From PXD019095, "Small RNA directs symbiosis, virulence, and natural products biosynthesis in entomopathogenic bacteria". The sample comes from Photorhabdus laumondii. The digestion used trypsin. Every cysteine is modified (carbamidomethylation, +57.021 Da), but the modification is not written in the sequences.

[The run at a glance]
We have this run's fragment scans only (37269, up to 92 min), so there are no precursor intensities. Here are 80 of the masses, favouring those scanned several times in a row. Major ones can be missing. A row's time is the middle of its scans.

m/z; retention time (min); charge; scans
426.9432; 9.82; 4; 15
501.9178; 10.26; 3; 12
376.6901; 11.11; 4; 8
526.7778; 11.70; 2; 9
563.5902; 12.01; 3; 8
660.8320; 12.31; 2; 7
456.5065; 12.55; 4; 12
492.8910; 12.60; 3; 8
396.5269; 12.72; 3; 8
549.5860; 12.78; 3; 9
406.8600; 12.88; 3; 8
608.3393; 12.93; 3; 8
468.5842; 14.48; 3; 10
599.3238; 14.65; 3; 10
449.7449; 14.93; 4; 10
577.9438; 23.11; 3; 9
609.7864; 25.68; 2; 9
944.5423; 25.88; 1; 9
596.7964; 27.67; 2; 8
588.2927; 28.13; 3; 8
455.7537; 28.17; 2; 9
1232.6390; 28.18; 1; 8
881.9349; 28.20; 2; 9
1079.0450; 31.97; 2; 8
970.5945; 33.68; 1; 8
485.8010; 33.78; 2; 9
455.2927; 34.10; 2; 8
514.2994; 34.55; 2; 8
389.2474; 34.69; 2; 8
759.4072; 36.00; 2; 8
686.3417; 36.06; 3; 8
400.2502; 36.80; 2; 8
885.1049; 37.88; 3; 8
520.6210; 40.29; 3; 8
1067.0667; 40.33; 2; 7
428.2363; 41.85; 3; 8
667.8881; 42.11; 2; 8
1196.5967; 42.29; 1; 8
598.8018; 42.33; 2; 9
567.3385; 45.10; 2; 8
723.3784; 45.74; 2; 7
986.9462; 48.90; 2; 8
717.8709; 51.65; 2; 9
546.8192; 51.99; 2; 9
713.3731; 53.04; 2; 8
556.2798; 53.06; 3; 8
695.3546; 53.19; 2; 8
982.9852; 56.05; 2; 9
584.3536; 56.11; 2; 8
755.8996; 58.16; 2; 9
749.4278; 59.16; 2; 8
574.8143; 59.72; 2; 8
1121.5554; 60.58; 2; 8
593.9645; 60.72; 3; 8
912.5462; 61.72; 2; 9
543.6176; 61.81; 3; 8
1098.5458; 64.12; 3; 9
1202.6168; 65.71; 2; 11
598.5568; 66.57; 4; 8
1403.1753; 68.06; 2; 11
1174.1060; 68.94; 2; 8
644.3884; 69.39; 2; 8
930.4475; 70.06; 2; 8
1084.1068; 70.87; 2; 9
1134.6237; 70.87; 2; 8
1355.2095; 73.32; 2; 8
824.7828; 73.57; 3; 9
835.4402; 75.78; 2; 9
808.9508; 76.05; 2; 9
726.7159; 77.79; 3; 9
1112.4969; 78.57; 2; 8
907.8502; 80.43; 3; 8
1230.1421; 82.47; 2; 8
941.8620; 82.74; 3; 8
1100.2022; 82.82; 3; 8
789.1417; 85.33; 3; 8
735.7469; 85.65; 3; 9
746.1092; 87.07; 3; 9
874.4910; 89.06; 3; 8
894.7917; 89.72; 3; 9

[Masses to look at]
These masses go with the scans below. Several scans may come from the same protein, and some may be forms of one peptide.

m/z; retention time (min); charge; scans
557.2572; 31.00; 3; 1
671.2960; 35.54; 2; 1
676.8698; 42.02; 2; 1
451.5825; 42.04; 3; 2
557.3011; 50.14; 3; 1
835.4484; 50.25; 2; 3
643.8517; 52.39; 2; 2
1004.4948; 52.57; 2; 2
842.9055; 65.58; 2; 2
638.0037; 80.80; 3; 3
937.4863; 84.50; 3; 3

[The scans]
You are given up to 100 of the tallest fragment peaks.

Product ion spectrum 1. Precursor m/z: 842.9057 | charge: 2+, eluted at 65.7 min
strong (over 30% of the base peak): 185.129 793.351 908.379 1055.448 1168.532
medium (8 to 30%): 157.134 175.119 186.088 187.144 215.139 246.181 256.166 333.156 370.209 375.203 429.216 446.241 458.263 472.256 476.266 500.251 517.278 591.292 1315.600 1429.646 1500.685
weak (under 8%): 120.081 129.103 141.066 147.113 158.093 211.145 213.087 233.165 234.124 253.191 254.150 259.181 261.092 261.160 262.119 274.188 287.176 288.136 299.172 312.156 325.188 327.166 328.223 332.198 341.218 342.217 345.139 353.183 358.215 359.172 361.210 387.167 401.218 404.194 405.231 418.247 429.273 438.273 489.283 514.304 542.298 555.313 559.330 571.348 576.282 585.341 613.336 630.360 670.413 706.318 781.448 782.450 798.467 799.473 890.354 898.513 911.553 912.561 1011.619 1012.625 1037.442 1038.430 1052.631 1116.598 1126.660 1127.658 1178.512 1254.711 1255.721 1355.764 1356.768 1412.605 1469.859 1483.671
Explained peaks: 175.119 [y1+], 274.188 [y2+], 405.231 [y3+], 476.266 [y4+], 591.292 [y5+], 706.318 [y6+], 793.351 [y7+], 908.379 [y8+], 1055.448 [y9+], 1168.532 [y10+], 1315.600 [y11+], 1429.646 [y12+], 1500.685 [y13+], 185.129 [b2+], 256.166 [b3+], 370.209 [b4+], 517.278 [b5+], 630.360 [b6+], 158.093 [y1-NH3+], 1037.442 [y9-H2O+], 1038.430 [y9-NH3+], 1412.605 [y12-NH3+], 353.183 [b4-NH3+], 500.251 [b5-NH3+], 613.336 [b6-NH3+], 157.134 [a2+], 342.217 [a4+], 489.283 [a5+], 186.088 [internal AN], 233.165 [internal FL-CO], 234.124 [internal NF-CO], 261.160 [internal FL], 262.119 [internal NF], 299.172 [internal LAN], 333.156 [internal ANF], 375.203 [internal NFL], 446.241 [internal LANF], 120.081 [F immonium]
Sequences that fit:
1) ALANFLFDSDDAMVR (0.99)
Protein: Chaperone protein ClpB (clpB, Q7N788)
Likely co-fragmented peptide: TLLTQDVIQVIPDVK, charge 2, m/z 841.49; its peaks: 147.113 [y1+], 215.139 [b2+], 246.181 [y2+], 328.223 [b3+], 361.210 [y3+], 429.273 [b4+], 458.263 [y4+], 571.348 [y5+], 670.413 [y6+], 798.467 [y7+], 911.553 [y8+]

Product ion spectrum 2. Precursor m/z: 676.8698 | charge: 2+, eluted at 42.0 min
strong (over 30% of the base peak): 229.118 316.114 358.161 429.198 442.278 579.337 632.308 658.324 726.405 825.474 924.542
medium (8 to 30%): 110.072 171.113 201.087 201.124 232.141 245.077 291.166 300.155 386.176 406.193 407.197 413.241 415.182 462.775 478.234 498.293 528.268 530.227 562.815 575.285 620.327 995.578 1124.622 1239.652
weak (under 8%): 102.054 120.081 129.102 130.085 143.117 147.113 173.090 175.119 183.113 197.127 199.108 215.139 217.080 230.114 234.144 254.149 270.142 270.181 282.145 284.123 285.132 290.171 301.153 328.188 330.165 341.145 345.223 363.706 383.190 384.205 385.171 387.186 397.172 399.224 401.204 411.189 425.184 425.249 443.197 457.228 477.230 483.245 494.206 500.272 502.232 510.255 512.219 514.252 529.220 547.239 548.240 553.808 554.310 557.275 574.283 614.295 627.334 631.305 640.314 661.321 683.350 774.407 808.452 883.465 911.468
Explained peaks: 175.119 [y1+], 232.141 [y2+], 345.223 [y3+], 442.278 [y4+], 579.337 [y5+], 726.405 [y6+], 363.706 [y6++], 825.474 [y7+], 413.241 [y7++], 924.542 [y8+], 462.775 [y8++], 995.578 [y9+], 498.293 [y9++], 1124.622 [y10+], 562.815 [y10++], 1239.652 [y11+], 620.327 [y11++], 229.118 [b2+], 358.161 [b3+], 429.198 [b4+], 528.268 [b5+], 627.334 [b6+], 774.407 [b7+], 911.468 [b8+], 425.249 [y4-NH3+], 808.452 [y7-NH3+], 553.808 [y10-H2O++], 411.189 [b4-H2O+], 510.255 [b5-H2O+], 201.124 [a2+], 330.165 [a3+], 401.204 [a4+], 500.272 [a5+], 883.465 [a8+], 143.117 [internal AV-CO], 171.113 [internal AV], 173.090 [internal EA-CO], 201.087 [internal EA], 217.080 [internal DE-CO], 245.077 [internal DE], 270.181 [internal AVV], 282.145 [internal EAV-H2O], 285.132 [internal FH], 300.155 [internal EAV], 316.114 [internal DEA], 384.205 [internal VFH], 399.224 [internal EAVV], 415.182 [internal DEAV], 102.054 [E immonium], 110.072 [H immonium], 120.081 [F immonium], 301.153 [internal EAV isotope], 554.310 [y10-H2O++ isotope]
Sequences that fit:
1) IDEAVVFHPLGR (0.99)
Protein: Chaperone protein ClpB (clpB, Q7N788)

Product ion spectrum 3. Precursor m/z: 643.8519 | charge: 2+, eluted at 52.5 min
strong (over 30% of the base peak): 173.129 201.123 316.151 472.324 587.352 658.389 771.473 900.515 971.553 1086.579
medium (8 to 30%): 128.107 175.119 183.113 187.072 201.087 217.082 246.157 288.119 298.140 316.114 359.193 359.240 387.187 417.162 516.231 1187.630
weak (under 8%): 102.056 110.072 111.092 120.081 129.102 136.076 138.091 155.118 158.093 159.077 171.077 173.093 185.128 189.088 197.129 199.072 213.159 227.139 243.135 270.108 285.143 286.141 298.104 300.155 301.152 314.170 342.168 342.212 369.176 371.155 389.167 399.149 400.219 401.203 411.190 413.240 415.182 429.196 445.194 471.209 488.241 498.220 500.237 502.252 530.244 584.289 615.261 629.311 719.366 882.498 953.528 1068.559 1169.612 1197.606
Explained peaks: 175.119 [y1+], 246.157 [y2+], 359.240 [y3+], 472.324 [y4+], 587.352 [y5+], 658.389 [y6+], 771.473 [y7+], 900.515 [y8+], 971.553 [y9+], 1086.579 [y10+], 1187.630 [y11+], 201.123 [b2+], 316.151 [b3+], 387.187 [b4+], 516.231 [b5+], 629.311 [b6+], 158.093 [y1-NH3+], 342.212 [y3-NH3+], 882.498 [y8-H2O+], 1068.559 [y10-H2O+], 1169.612 [y11-H2O+], 183.113 [b2-H2O+], 298.140 [b3-H2O+], 369.176 [b4-H2O+], 498.220 [b5-H2O+], 173.129 [a2+], 359.193 [a4+], 488.241 [a5+], 159.077 [internal DA-CO], 173.093 [internal AE-CO], 185.128 [internal IA], 187.072 [internal DA], 189.088 [internal TD-CO], 199.072 [internal TD-H2O], 201.087 [internal AE], 217.082 [internal TD], 243.135 [internal EI], 270.108 [internal TDA-H2O], 288.119 [internal TDA], 298.104 [internal DAE-H2O], 300.155 [internal IAD], 314.170 [internal AEI], 316.114 [internal DAE], 413.240 [internal IADI], 417.162 [internal TDAE], 429.196 [internal DAEI], 102.056 [E immonium]
Sequences that fit:
1) VTDAEIADILAR (0.99)
Protein: Chaperone protein ClpB (clpB, Q7N788)

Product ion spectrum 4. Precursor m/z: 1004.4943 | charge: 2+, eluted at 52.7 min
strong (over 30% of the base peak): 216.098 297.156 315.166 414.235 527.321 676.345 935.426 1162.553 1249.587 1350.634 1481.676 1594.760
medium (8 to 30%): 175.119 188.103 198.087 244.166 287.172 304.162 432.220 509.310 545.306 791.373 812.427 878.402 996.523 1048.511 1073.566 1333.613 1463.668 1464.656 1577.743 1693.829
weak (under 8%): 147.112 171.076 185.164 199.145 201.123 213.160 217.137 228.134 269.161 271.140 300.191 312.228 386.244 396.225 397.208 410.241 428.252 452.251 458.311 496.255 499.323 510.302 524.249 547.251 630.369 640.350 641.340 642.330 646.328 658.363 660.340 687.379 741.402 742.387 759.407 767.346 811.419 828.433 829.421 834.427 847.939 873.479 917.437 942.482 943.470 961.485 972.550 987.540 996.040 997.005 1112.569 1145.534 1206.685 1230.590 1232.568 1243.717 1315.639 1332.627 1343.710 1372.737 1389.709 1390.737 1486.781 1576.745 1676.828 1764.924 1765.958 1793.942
Explained peaks: 175.119 [y1+], 304.162 [y2+], 432.220 [y3+], 545.306 [y4+], 676.345 [y5+], 791.373 [y6+], 878.402 [y7+], 935.426 [y8+], 1048.511 [y9+], 1162.553 [y10+], 1249.587 [y11+], 1350.634 [y12+], 1481.676 [y13+], 1594.760 [y14+], 1693.829 [y15+], 216.098 [b2+], 315.166 [b3+], 414.235 [b4+], 527.321 [b5+], 658.363 [b6+], 759.407 [b7+], 1073.566 [b10+], 1145.534 [y10-NH3+], 1232.568 [y11-NH3+], 1333.613 [y12-NH3+], 1464.656 [y13-NH3+], 1577.743 [y14-NH3+], 198.087 [b2-H2O+], 297.156 [b3-H2O+], 396.225 [b4-H2O+], 397.208 [b4-NH3+], 509.310 [b5-H2O+], 640.350 [b6-H2O+], 641.340 [b6-NH3+], 741.402 [b7-H2O+], 742.387 [b7-NH3+], 828.433 [b8-H2O+], 829.421 [b8-NH3+], 1112.569 [b11-H2O+], 188.103 [a2+], 287.172 [a3+], 386.244 [a4+], 499.323 [a5+], 630.369 [a6+], 185.164 [internal VI-CO], 199.145 [internal VV], 201.123 [internal TV], 213.160 [internal VI], 228.134 [internal NL], 300.191 [internal TVV], 312.228 [internal VVI]
Sequences that fit:
1) NTVVIMTSNLGSDMIQER (0.99)
Protein: Chaperone protein ClpB (clpB, Q7N788)

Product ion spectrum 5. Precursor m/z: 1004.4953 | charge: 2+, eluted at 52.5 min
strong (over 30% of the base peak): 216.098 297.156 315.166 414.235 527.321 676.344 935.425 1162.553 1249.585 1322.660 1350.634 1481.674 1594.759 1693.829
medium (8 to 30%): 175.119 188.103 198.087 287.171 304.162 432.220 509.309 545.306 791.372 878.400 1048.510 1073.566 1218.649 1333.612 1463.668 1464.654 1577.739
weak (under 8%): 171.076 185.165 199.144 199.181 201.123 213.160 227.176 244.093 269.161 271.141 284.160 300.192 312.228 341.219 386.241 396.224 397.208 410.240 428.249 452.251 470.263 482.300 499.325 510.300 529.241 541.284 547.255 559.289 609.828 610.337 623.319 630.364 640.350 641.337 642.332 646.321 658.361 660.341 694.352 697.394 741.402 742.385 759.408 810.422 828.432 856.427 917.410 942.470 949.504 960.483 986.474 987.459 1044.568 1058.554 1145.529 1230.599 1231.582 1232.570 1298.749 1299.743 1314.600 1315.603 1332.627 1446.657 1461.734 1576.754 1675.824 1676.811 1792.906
The same precursor as scan 4 and at about the same time. Shared peaks include scan 4's y8+, y9+, y10+, y11+, y12+, y13+, y14+ and y15+.
Explained peaks: 175.119 [y1+], 304.162 [y2+], 432.220 [y3+], 545.306 [y4+], 676.344 [y5+], 791.372 [y6+], 878.400 [y7+], 935.425 [y8+], 1048.510 [y9+], 1162.553 [y10+], 1249.585 [y11+], 1350.634 [y12+], 1481.674 [y13+], 1594.759 [y14+], 1693.829 [y15+], 1792.906 [y16+], 216.098 [b2+], 315.166 [b3+], 414.235 [b4+], 527.321 [b5+], 658.361 [b6+], 759.408 [b7+], 960.483 [b9+], 1073.566 [b10+], 917.410 [y8-H2O+], 1145.529 [y10-NH3+], 1231.582 [y11-H2O+], 1333.612 [y12-NH3+], 1464.654 [y13-NH3+], 1577.739 [y14-NH3+], 1675.824 [y15-H2O+], 1676.811 [y15-NH3+], 198.087 [b2-H2O+], 297.156 [b3-H2O+], 396.224 [b4-H2O+], 397.208 [b4-NH3+], 509.309 [b5-H2O+], 640.350 [b6-H2O+], 641.337 [b6-NH3+], 741.402 [b7-H2O+], 742.385 [b7-NH3+], 828.432 [b8-H2O+], 942.470 [b9-H2O+], 1446.657 [b14-NH3+], 188.103 [a2+], 287.171 [a3+], 386.241 [a4+], 499.325 [a5+], 630.364 [a6+], 185.165 [internal VI-CO], 199.144 [internal VV], 201.123 [internal TV], 213.160 [internal VI], 300.192 [internal TVV], 312.228 [internal VVI], 642.332 [b6-NH3+ isotope]
Sequences that fit:
1) NTVVIMTSNLGSDMIQER (0.99)
Protein: Chaperone protein ClpB (clpB, Q7N788)

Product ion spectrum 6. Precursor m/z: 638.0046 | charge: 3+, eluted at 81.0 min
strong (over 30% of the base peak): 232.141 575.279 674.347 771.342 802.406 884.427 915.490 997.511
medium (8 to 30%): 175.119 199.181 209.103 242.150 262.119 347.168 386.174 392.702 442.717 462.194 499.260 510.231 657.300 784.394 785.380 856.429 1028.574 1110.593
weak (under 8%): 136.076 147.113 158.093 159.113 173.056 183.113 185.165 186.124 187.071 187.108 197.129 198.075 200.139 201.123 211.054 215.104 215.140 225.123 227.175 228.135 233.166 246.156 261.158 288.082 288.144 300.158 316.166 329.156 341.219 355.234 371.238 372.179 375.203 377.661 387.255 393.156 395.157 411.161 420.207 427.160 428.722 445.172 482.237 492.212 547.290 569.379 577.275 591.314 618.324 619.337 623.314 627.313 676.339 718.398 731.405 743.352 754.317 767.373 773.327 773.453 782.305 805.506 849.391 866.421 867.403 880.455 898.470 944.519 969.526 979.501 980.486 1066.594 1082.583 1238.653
Explained peaks: 175.119 [y1+], 232.141 [y2+], 347.168 [y3+], 462.194 [y4+], 575.279 [y5+], 288.144 [y5++], 674.347 [y6+], 802.406 [y7+], 915.490 [y8+], 1028.574 [y9+], 209.103 [b2+], 411.161 [b4+], 510.231 [b5+], 657.300 [b6+], 329.156 [b6++], 771.342 [b7+], 386.174 [b7++], 884.427 [b8+], 442.717 [b8++], 997.511 [b9+], 499.260 [b9++], 1110.593 [b10+], 1238.653 [b11+], 158.093 [y1-NH3+], 445.172 [y4-NH3+], 784.394 [y7-H2O+], 785.380 [y7-NH3+], 392.702 [y7-H2O++], 898.470 [y8-NH3+], 393.156 [b4-H2O+], 754.317 [b7-NH3+], 377.661 [b7-NH3++], 866.421 [b8-H2O+], 867.403 [b8-NH3+], 979.501 [b9-H2O+], 980.486 [b9-NH3+], 547.290 [b10-NH3++], 482.237 [a5+], 743.352 [a7+], 856.429 [a8+], 969.526 [a9+], 173.056 [internal DG], 187.108 [internal DV-CO], 199.181 [internal IL-CO], 200.139 [internal NI-CO], 215.104 [internal DV], 227.175 [internal IL], 228.135 [internal NI], 242.150 [internal LQ], 262.119 [internal FN], 288.082 [internal DDG], 341.219 [internal NIL], 355.234 [internal LLQ], 375.203 [internal FNI]
Sequences that fit:
1) AHSDVFNILLQVLDDGR (0.99)
Protein: Chaperone protein ClpB (clpB, Q7N788)

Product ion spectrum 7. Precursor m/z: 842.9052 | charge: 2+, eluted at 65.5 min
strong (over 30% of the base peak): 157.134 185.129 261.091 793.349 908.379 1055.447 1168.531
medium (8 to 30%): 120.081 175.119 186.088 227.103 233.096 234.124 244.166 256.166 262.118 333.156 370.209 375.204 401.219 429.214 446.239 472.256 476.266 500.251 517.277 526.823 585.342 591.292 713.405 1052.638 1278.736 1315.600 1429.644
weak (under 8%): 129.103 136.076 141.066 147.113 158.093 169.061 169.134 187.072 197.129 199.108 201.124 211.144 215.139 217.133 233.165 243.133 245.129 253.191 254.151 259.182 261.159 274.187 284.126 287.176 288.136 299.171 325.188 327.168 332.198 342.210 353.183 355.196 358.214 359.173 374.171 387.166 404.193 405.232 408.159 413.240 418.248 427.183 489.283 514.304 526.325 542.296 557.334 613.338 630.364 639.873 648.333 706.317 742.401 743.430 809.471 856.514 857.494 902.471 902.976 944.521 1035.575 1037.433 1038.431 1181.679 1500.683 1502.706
Same precursor as scan 1 and at about the same time. The peaks in common include that scan's y6+, y7+, y8+, y9+, y10+, y11+, y12+ and y13+.
Explained peaks: 175.119 [y1+], 274.187 [y2+], 405.232 [y3+], 476.266 [y4+], 591.292 [y5+], 706.317 [y6+], 793.349 [y7+], 908.379 [y8+], 1055.447 [y9+], 1168.531 [y10+], 1315.600 [y11+], 1429.644 [y12+], 1500.683 [y13+], 185.129 [b2+], 256.166 [b3+], 370.209 [b4+], 517.277 [b5+], 630.364 [b6+], 158.093 [y1-NH3+], 1037.433 [y9-H2O+], 353.183 [b4-NH3+], 500.251 [b5-NH3+], 613.338 [b6-NH3+], 157.134 [a2+], 342.210 [a4+], 489.283 [a5+], 186.088 [internal AN], 187.072 [internal DA], 233.165 [internal FL-CO], 234.124 [internal NF-CO], 261.159 [internal FL], 262.118 [internal NF], 299.171 [internal LAN], 333.156 [internal ANF], 375.204 [internal NFL], 446.239 [internal LANF], 120.081 [F immonium], 1038.431 [y9-H2O+ isotope]
Sequences that fit:
1) ALANFLFDSDDAMVR (0.99)
Protein: Chaperone protein ClpB (clpB, Q7N788)
Likely co-fragmented peptide: MEFPEPVISVAIEPK, charge 2, m/z 843.44; its peaks: 147.113 [y1+], 244.166 [y2+], 261.091 [b2+], 408.159 [b3+], 557.334 [y5+], 743.430 [y7+], 856.514 [y8+], 1052.638 [y10+], 1181.679 [y11+], 1278.736 [y12+]

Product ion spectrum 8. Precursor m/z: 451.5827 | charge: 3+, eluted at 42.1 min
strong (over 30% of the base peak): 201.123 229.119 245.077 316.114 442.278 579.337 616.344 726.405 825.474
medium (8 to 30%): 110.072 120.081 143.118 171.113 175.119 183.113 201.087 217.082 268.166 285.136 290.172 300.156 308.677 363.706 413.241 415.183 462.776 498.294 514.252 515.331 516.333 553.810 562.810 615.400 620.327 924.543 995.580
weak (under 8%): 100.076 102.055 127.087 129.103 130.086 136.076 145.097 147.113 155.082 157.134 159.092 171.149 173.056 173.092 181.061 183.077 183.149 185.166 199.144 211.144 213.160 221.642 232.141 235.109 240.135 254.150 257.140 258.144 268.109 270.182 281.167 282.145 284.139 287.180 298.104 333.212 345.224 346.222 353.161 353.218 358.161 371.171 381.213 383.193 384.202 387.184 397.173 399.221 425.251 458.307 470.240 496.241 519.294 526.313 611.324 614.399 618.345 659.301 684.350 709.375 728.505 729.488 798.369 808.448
Same neutral mass as scan 2, in a different charge state and at about the same time. Shared peaks include scan 2's y7+, y7++, y8+, y8++, y9+, y9++, y10++ and y11++.
Explained peaks: 175.119 [y1+], 232.141 [y2+], 345.224 [y3+], 442.278 [y4+], 221.642 [y4++], 579.337 [y5+], 290.172 [y5++], 726.405 [y6+], 363.706 [y6++], 825.474 [y7+], 413.241 [y7++], 924.543 [y8+], 462.776 [y8++], 995.580 [y9+], 498.294 [y9++], 562.810 [y10++], 620.327 [y11++], 229.119 [b2+], 358.161 [b3+], 425.251 [y4-NH3+], 709.375 [y6-NH3+], 808.448 [y7-NH3+], 553.810 [y10-H2O++], 611.324 [y11-H2O++], 201.123 [a2+], 143.118 [internal AV-CO], 171.113 [internal AV], 171.149 [internal VV-CO], 173.092 [internal EA-CO], 183.077 [internal EA-H2O], 183.149 [internal PL-CO], 199.144 [internal VV], 201.087 [internal EA], 211.144 [internal PL], 217.082 [internal DE-CO], 245.077 [internal DE], 257.140 [internal FH-CO], 268.166 [internal PLG], 270.182 [internal AVV], 282.145 [internal EAV-H2O], 285.136 [internal FH], 298.104 [internal DEA-H2O], 300.156 [internal EAV], 316.114 [internal DEA], 384.202 [internal VFH], 399.221 [internal EAVV], 415.183 [internal DEAV], 102.055 [E immonium], 110.072 [H immonium], 120.081 [F immonium], 346.222 [y3+ isotope]
Sequences that fit:
1) IDEAVVFHPLGR (0.99)
Protein: Chaperone protein ClpB (clpB, Q7N788)
Likely co-fragmented peptide: DGLPWSVK, charge 2, m/z 451.24; its peaks: 147.113 [y1+], 173.056 [b2+], 333.212 [y3+], 383.193 [b4+], 519.294 [y4+], 616.344 [y5+]

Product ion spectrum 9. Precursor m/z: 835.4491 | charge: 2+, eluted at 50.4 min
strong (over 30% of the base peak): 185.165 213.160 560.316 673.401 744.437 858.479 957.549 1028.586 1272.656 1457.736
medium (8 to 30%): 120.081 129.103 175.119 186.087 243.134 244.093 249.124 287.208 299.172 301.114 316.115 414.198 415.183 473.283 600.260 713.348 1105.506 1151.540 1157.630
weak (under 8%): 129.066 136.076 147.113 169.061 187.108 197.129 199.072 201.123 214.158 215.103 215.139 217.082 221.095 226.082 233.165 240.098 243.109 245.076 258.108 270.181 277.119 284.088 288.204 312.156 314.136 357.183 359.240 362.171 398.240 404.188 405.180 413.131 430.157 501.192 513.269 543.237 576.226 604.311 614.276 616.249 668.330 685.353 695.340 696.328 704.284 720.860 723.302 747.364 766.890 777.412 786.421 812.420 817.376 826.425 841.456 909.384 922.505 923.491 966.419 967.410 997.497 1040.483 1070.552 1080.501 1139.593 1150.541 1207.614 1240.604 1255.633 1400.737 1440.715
Explained peaks: 175.119 [y1+], 288.204 [y2+], 359.240 [y3+], 473.283 [y4+], 560.316 [y5+], 673.401 [y6+], 744.437 [y7+], 858.479 [y8+], 957.549 [y9+], 1028.586 [y10+], 1157.630 [y11+], 1272.656 [y12+], 1457.736 [y14+], 213.160 [b2+], 270.181 [b3+], 398.240 [b4+], 513.269 [b5+], 713.348 [b7+], 812.420 [b8+], 997.497 [b10+], 841.456 [y8-NH3+], 1255.633 [y12-NH3+], 1440.715 [y14-NH3+], 720.860 [y14-NH3++], 695.340 [b7-H2O+], 185.165 [a2+], 685.353 [a7+], 186.087 [internal GQ], 201.123 [internal IS], 217.082 [internal DE-CO], 244.093 [internal QD], 245.076 [internal DE], 299.172 [internal IGQ], 301.114 [internal GQD], 316.115 [internal DEA], 414.198 [internal IGQD], 415.183 [internal DEAV], 430.157 [internal GQDE]
Sequences that fit:
1) VIGQDEAVNAISNAIR (0.99)
Protein: Chaperone protein ClpB (clpB, Q7N788)
Likely co-fragmented peptide: EFASEPVWFGDNDR, charge 2, m/z 834.87; its peaks: 277.119 [b2+], 404.188 [y3+], 723.302 [y6+], 909.384 [y7+], 1105.506 [y9+]

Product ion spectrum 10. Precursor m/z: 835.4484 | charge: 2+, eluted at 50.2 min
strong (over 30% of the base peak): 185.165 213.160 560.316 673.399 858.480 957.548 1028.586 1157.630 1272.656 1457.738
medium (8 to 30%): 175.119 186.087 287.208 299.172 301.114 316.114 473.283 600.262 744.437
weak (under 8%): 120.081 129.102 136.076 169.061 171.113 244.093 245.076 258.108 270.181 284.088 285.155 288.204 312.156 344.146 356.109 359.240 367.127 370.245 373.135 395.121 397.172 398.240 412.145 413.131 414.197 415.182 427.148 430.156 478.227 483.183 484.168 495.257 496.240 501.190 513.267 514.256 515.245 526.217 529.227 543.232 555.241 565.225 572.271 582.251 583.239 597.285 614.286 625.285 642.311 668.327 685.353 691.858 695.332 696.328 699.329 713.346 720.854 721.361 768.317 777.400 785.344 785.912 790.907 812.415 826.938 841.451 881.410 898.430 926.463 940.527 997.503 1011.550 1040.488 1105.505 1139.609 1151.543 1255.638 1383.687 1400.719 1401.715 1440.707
The same precursor as scan 9 and at about the same time. Shared peaks include scan 9's y6+, y7+, y8+, y9+, y10+, y11+, y12+ and y14+.
Explained peaks: 175.119 [y1+], 288.204 [y2+], 359.240 [y3+], 473.283 [y4+], 560.316 [y5+], 673.399 [y6+], 744.437 [y7+], 858.480 [y8+], 957.548 [y9+], 1028.586 [y10+], 1157.630 [y11+], 1272.656 [y12+], 1400.719 [y13+], 1457.738 [y14+], 785.912 [y15++], 213.160 [b2+], 270.181 [b3+], 398.240 [b4+], 513.267 [b5+], 642.311 [b6+], 713.346 [b7+], 812.415 [b8+], 926.463 [b9+], 997.503 [b10+], 841.451 [y8-NH3+], 940.527 [y9-NH3+], 1011.550 [y10-NH3+], 1139.609 [y11-H2O+], 1255.638 [y12-NH3+], 1383.687 [y13-NH3+], 691.858 [y13-H2O++], 1440.707 [y14-NH3+], 720.854 [y14-NH3++], 777.400 [y15-NH3++], 495.257 [b5-H2O+], 496.240 [b5-NH3+], 625.285 [b6-NH3+], 695.332 [b7-H2O+], 185.165 [a2+], 370.245 [a4+], 685.353 [a7+], 826.938 [p-NH3++], 171.113 [internal IG], 186.087 [internal GQ], 244.093 [internal QD], 245.076 [internal DE], 285.155 [internal AVN], 299.172 [internal IGQ], 301.114 [internal GQD], 316.114 [internal DEA], 373.135 [internal QDE], 414.197 [internal IGQD], 415.182 [internal DEAV], 430.156 [internal GQDE], 721.361 [y14-NH3++ isotope], 1401.715 [y13+ isotope]
Sequences that fit:
1) VIGQDEAVNAISNAIR (0.99)
Protein: Chaperone protein ClpB (clpB, Q7N788)

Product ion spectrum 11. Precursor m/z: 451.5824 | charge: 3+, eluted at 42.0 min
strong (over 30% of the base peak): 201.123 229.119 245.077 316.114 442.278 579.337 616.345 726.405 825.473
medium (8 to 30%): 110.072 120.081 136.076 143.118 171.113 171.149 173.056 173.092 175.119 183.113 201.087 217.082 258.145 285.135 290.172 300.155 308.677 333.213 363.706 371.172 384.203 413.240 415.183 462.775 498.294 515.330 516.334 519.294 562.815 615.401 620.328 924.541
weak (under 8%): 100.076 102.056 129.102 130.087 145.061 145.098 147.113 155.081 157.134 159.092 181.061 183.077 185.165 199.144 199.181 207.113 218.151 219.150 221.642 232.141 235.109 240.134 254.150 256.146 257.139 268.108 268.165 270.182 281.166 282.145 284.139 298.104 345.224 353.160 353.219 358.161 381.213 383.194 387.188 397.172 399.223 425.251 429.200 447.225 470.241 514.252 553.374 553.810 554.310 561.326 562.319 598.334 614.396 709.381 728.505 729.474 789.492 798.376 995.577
Same neutral mass as scan 2, in a different charge state and at about the same time. Shared peaks include that scan's y7+, y7++, y8+, y8++, y9+, y9++, y10++ and y11++.
Explained peaks: 175.119 [y1+], 232.141 [y2+], 345.224 [y3+], 442.278 [y4+], 221.642 [y4++], 579.337 [y5+], 290.172 [y5++], 726.405 [y6+], 363.706 [y6++], 825.473 [y7+], 413.240 [y7++], 924.541 [y8+], 462.775 [y8++], 995.577 [y9+], 498.294 [y9++], 562.815 [y10++], 620.328 [y11++], 229.119 [b2+], 358.161 [b3+], 429.200 [b4+], 425.251 [y4-NH3+], 709.381 [y6-NH3+], 553.810 [y10-H2O++], 201.123 [a2+], 143.118 [internal AV-CO], 171.113 [internal AV], 171.149 [internal VV-CO], 173.092 [internal EA-CO], 183.077 [internal EA-H2O], 199.144 [internal VV], 201.087 [internal EA], 217.082 [internal DE-CO], 245.077 [internal DE], 257.139 [internal FH-CO], 268.165 [internal PLG], 270.182 [internal AVV], 282.145 [internal EAV-H2O], 285.135 [internal FH], 298.104 [internal DEA-H2O], 300.155 [internal EAV], 316.114 [internal DEA], 384.203 [internal VFH], 399.223 [internal EAVV], 415.183 [internal DEAV], 102.056 [E immonium], 110.072 [H immonium], 120.081 [F immonium], 554.310 [y10-H2O++ isotope]
Sequences that fit:
1) IDEAVVFHPLGR (0.99)
Protein: Chaperone protein ClpB (clpB, Q7N788)
Likely co-fragmented peptide: DGLPWSVK, charge 2, m/z 451.24; its peaks: 147.113 [y1+], 173.056 [b2+], 333.213 [y3+], 383.194 [b4+], 519.294 [y4+], 616.345 [y5+]

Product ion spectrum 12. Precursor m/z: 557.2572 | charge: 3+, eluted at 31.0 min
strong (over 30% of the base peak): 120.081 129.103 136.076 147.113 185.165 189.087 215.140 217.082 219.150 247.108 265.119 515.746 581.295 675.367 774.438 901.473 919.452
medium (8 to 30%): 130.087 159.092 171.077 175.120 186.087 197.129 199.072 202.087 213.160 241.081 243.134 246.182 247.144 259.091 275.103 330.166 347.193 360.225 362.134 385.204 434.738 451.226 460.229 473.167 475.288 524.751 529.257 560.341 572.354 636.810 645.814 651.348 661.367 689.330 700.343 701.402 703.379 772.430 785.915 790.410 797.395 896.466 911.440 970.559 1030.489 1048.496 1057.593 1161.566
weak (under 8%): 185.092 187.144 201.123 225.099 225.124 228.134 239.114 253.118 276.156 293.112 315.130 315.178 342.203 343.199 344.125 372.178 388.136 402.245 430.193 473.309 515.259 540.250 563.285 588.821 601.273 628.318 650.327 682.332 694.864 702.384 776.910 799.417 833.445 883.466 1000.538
Explained peaks: 147.113 [y1+], 276.156 [y2+], 347.193 [y3+], 475.288 [y4+], 661.367 [y5+], 790.410 [y6+], 919.452 [y7+], 460.229 [y7++], 1048.496 [y8+], 524.751 [y8++], 581.295 [y9++], 645.814 [y10++], 689.330 [y11++], 293.112 [b2+], 129.103 [y1-H2O+], 130.087 [y1-NH3+], 330.166 [y3-NH3+], 451.226 [y7-H2O++], 1030.489 [y8-H2O+], 515.746 [y8-H2O++], 636.810 [y10-H2O++], 275.103 [b2-H2O+], 362.134 [b3-H2O+], 265.119 [a2+], 372.178 [internal ELE], 388.136 [internal EEE], 515.259 [internal EWKA], 136.076 [Y immonium], 159.092 [W immonium]
Sequences that fit:
1) EYSELEEEWKAEK (0.99)
Protein: Chaperone protein ClpB (clpB, Q7N788)
Likely co-fragmented peptide: VFQTHSPVVDSINVK, charge 3, m/z 557.30; its peaks: 246.182 [y2+], 247.144 [b2+], 360.225 [y3+], 473.309 [y4+], 560.341 [y5+], 675.367 [y6+], 700.343 [b6+], 774.438 [y7+], 797.395 [b7+], 896.466 [b8+], 970.559 [y9+], 1057.593 [y10+]

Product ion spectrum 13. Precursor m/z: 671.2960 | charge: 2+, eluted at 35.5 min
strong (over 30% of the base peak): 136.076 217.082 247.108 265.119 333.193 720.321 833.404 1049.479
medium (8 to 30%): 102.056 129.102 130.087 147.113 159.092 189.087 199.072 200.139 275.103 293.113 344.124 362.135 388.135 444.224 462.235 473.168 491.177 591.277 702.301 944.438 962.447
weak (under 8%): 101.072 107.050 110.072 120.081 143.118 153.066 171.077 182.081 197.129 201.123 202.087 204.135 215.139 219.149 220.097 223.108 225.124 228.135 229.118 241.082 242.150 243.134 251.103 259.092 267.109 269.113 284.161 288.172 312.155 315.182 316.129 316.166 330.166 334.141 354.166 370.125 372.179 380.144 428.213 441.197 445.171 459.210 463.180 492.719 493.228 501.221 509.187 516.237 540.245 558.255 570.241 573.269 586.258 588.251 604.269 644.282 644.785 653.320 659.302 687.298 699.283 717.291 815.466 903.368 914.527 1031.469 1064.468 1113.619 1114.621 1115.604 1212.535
Compared with scan 12, the neutral mass is about 328.17 Da lighter. Recurring here: scan 12's b2+ and y1+. Moved by the same mass: that scan's y5+ to 333.193 (y2+ here), y6+ to 462.235 (y3+ here), y7+ to 591.277 (y4+ here), y8+ to 720.321 (y5+ here).
Explained peaks: 147.113 [y1+], 333.193 [y2+], 462.235 [y3+], 591.277 [y4+], 720.321 [y5+], 833.404 [y6+], 962.447 [y7+], 1049.479 [y8+], 1212.535 [y9+], 293.113 [b2+], 380.144 [b3+], 509.187 [b4+], 129.102 [y1-H2O+], 130.087 [y1-NH3+], 315.182 [y2-H2O+], 316.166 [y2-NH3+], 444.224 [y3-H2O+], 573.269 [y4-H2O+], 944.438 [y7-H2O+], 1031.469 [y8-H2O+], 516.237 [y8-H2O++], 275.103 [b2-H2O+], 362.135 [b3-H2O+], 491.177 [b4-H2O+], 102.056 [a1+], 265.119 [a2+], 189.087 [internal SE-CO], 199.072 [internal SE-H2O], 215.139 [internal EL-CO], 217.082 [internal SE], 223.108 [internal YS-CO], 225.124 [internal EL-H2O], 241.082 [internal EE-H2O], 243.134 [internal EL], 251.103 [internal YS], 259.092 [internal EE], 312.155 [internal SEL-H2O], 316.129 [internal EW], 330.166 [internal SEL], 354.166 [internal ELE-H2O], 370.125 [internal EEE-H2O], 372.179 [internal ELE], 388.135 [internal EEE], 445.171 [internal EEW], 459.210 [internal SELE], 493.228 [internal YSEL], 501.221 [internal ELEE], 136.076 [Y immonium], 159.092 [W immonium]
Sequences that fit:
1) EYSELEEEWK (0.99)
Protein: Chaperone protein ClpB (clpB, Q7N788)

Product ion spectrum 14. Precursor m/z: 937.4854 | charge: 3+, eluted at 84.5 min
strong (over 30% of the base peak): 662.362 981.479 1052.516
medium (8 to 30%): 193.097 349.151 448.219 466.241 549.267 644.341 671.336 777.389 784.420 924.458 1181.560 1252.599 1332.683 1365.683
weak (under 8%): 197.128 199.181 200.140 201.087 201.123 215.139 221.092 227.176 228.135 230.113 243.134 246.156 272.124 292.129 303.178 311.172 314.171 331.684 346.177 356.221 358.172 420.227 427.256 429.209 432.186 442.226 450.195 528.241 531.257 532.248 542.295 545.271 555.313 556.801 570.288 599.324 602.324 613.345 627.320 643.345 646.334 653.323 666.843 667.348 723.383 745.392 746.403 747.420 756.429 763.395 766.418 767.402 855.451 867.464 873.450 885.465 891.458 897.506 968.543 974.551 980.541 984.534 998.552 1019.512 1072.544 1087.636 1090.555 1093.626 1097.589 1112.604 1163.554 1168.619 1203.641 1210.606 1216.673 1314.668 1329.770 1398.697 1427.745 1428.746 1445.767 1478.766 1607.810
Explained peaks: 246.156 [y2+], 303.178 [y3+], 466.241 [y4+], 331.684 [y6++], 777.389 [y7+], 924.458 [y8+], 981.479 [y9+], 1052.516 [y10+], 1181.560 [y11+], 1252.599 [y12+], 1365.683 [y13+], 1478.766 [y14+], 1607.810 [y15+], 221.092 [b2+], 349.151 [b3+], 448.219 [b4+], 549.267 [b5+], 763.395 [b7+], 891.458 [b8+], 1019.512 [b9+], 1090.555 [b10+], 1203.641 [b11+], 1332.683 [b12+], 1445.767 [b13+], 1163.554 [y11-H2O+], 531.257 [b5-H2O+], 644.341 [b6-H2O+], 745.392 [b7-H2O+], 873.450 [b8-H2O+], 1072.544 [b10-H2O+], 1314.668 [b12-H2O+], 1427.745 [b13-H2O+], 1428.746 [b13-NH3+], 193.097 [a2+], 420.227 [a4+], 197.128 [internal PV], 199.181 [internal IL-CO], 200.140 [internal QV-CO], 201.087 [internal AE], 201.123 [internal VT], 215.139 [internal TI], 227.176 [internal IL], 228.135 [internal QV], 230.113 [internal TQ], 243.134 [internal LE], 272.124 [internal AEA], 292.129 [internal YQ], 314.171 [internal ALE], 356.221 [internal LEI], 358.172 [internal TQQ], 427.256 [internal ALEI], 429.209 [internal TQQA], 442.226 [internal QALE]
Sequences that fit:
1) GYQVTITQQALEILAEAGFDPVYGAR (0.99)
Protein: Chaperone protein ClpB (clpB, Q7N788)

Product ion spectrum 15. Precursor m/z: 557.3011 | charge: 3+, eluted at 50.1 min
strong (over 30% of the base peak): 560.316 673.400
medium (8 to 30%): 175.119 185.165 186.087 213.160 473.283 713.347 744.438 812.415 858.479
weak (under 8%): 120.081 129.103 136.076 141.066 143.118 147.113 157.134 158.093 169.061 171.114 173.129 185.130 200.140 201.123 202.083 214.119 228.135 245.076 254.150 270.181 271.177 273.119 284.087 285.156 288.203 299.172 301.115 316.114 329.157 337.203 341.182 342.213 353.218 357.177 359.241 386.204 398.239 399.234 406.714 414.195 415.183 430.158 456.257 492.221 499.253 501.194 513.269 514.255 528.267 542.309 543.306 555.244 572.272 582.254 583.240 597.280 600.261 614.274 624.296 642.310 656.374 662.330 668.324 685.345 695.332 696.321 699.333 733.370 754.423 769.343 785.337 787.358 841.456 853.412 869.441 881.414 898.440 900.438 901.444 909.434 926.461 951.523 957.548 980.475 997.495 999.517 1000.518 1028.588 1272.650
The same neutral mass as scan 10, in a different charge state and at about the same time. The peaks in common include scan 10's y4+, y5+, y6+, y7+, y8+, y9+, y10+ and y12+.
Explained peaks: 175.119 [y1+], 288.203 [y2+], 359.241 [y3+], 473.283 [y4+], 560.316 [y5+], 673.400 [y6+], 337.203 [y6++], 744.438 [y7+], 858.479 [y8+], 957.548 [y9+], 1028.588 [y10+], 1272.650 [y12+], 213.160 [b2+], 270.181 [b3+], 398.239 [b4+], 513.269 [b5+], 642.310 [b6+], 713.347 [b7+], 812.415 [b8+], 926.461 [b9+], 997.495 [b10+], 158.093 [y1-NH3+], 271.177 [y2-NH3+], 342.213 [y3-NH3+], 456.257 [y4-NH3+], 542.309 [y5-H2O+], 656.374 [y6-NH3+], 841.456 [y8-NH3+], 624.296 [b6-H2O+], 695.332 [b7-H2O+], 696.321 [b7-NH3+], 909.434 [b9-NH3+], 980.475 [b10-NH3+], 185.165 [a2+], 685.345 [a7+], 143.118 [internal IG-CO], 157.134 [internal AI-CO], 171.114 [internal IG], 173.129 [internal IS-CO], 185.130 [internal AI], 186.087 [internal GQ], 201.123 [internal IS], 202.083 [internal SN], 214.119 [internal VN], 245.076 [internal DE], 273.119 [internal SNA], 285.156 [internal AVN], 299.172 [internal IGQ], 301.115 [internal GQD], 316.114 [internal DEA], 386.204 [internal NAIS], 414.195 [internal IGQD], 415.183 [internal DEAV], 430.158 [internal GQDE]
Sequences that fit:
1) VIGQDEAVNAISNAIR (0.99)
Protein: Chaperone protein ClpB (clpB, Q7N788)
Likely co-fragmented peptide: RGDYLGATVQVIPHITNEIK, charge 4, m/z 556.81; its peaks: 147.113 [y1+], 329.157 [b3+], 492.221 [b4+], 662.330 [b6+], 733.370 [b7+], 951.523 [y8+]

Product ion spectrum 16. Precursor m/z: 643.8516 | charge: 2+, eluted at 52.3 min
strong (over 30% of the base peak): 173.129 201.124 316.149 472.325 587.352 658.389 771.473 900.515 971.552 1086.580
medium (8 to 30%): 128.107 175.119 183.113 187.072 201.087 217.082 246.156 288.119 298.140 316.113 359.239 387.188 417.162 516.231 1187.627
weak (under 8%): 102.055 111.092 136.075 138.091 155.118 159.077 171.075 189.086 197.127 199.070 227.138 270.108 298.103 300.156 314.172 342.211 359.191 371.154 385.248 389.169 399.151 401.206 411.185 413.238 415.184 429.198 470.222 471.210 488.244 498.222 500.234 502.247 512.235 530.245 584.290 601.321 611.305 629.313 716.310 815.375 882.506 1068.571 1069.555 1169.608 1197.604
Same precursor as scan 3 and at about the same time. The peaks in common include scan 3's y4+, y5+, y6+, y7+, y8+, y9+, y10+ and y11+.
Explained peaks: 175.119 [y1+], 246.156 [y2+], 359.239 [y3+], 472.325 [y4+], 587.352 [y5+], 658.389 [y6+], 771.473 [y7+], 900.515 [y8+], 971.552 [y9+], 1086.580 [y10+], 1187.627 [y11+], 201.124 [b2+], 316.149 [b3+], 387.188 [b4+], 516.231 [b5+], 629.313 [b6+], 815.375 [b8+], 342.211 [y3-NH3+], 882.506 [y8-H2O+], 1068.571 [y10-H2O+], 1069.555 [y10-NH3+], 1169.608 [y11-H2O+], 183.113 [b2-H2O+], 298.140 [b3-H2O+], 498.222 [b5-H2O+], 611.305 [b6-H2O+], 173.129 [a2+], 359.191 [a4+], 601.321 [a6+], 159.077 [internal DA-CO], 187.072 [internal DA], 189.086 [internal TD-CO], 199.070 [internal TD-H2O], 201.087 [internal AE], 217.082 [internal TD], 270.108 [internal TDA-H2O], 288.119 [internal TDA], 298.103 [internal DAE-H2O], 300.156 [internal IAD], 314.172 [internal AEI], 316.113 [internal DAE], 413.238 [internal IADI], 417.162 [internal TDAE], 429.198 [internal DAEI], 102.055 [E immonium]
Sequences that fit:
1) VTDAEIADILAR (0.99)
Protein: Chaperone protein ClpB (clpB, Q7N788)

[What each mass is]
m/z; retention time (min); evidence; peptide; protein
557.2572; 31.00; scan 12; EYSELEEEWKAEK; clpB
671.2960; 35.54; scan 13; EYSELEEEWK; clpB
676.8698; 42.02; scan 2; IDEAVVFHPLGR; clpB
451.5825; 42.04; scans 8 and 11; IDEAVVFHPLGR; clpB
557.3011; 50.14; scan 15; VIGQDEAVNAISNAIR; clpB
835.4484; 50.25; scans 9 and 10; VIGQDEAVNAISNAIR; clpB
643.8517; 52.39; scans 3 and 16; VTDAEIADILAR; clpB
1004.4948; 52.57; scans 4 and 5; NTVVIMTSNLGSDMIQER; clpB
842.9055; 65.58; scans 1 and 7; ALANFLFDSDDAMVR; clpB
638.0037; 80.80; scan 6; AHSDVFNILLQVLDDGR; clpB
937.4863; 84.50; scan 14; GYQVTITQQALEILAEAGFDPVYGAR; clpB

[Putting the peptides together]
- Scans 1, 2, 3, 4, 5, 6, 7, 8, 9, 10, 11, 12, 13, 14, 15 and 16: 9 peptides of Chaperone protein ClpB (clpB, Q7N788). These scans cover residues 454-466, 531-542, 570-585, 617-631, 682-698, 711-728, 757-768 and 790-815 of its 857 residues.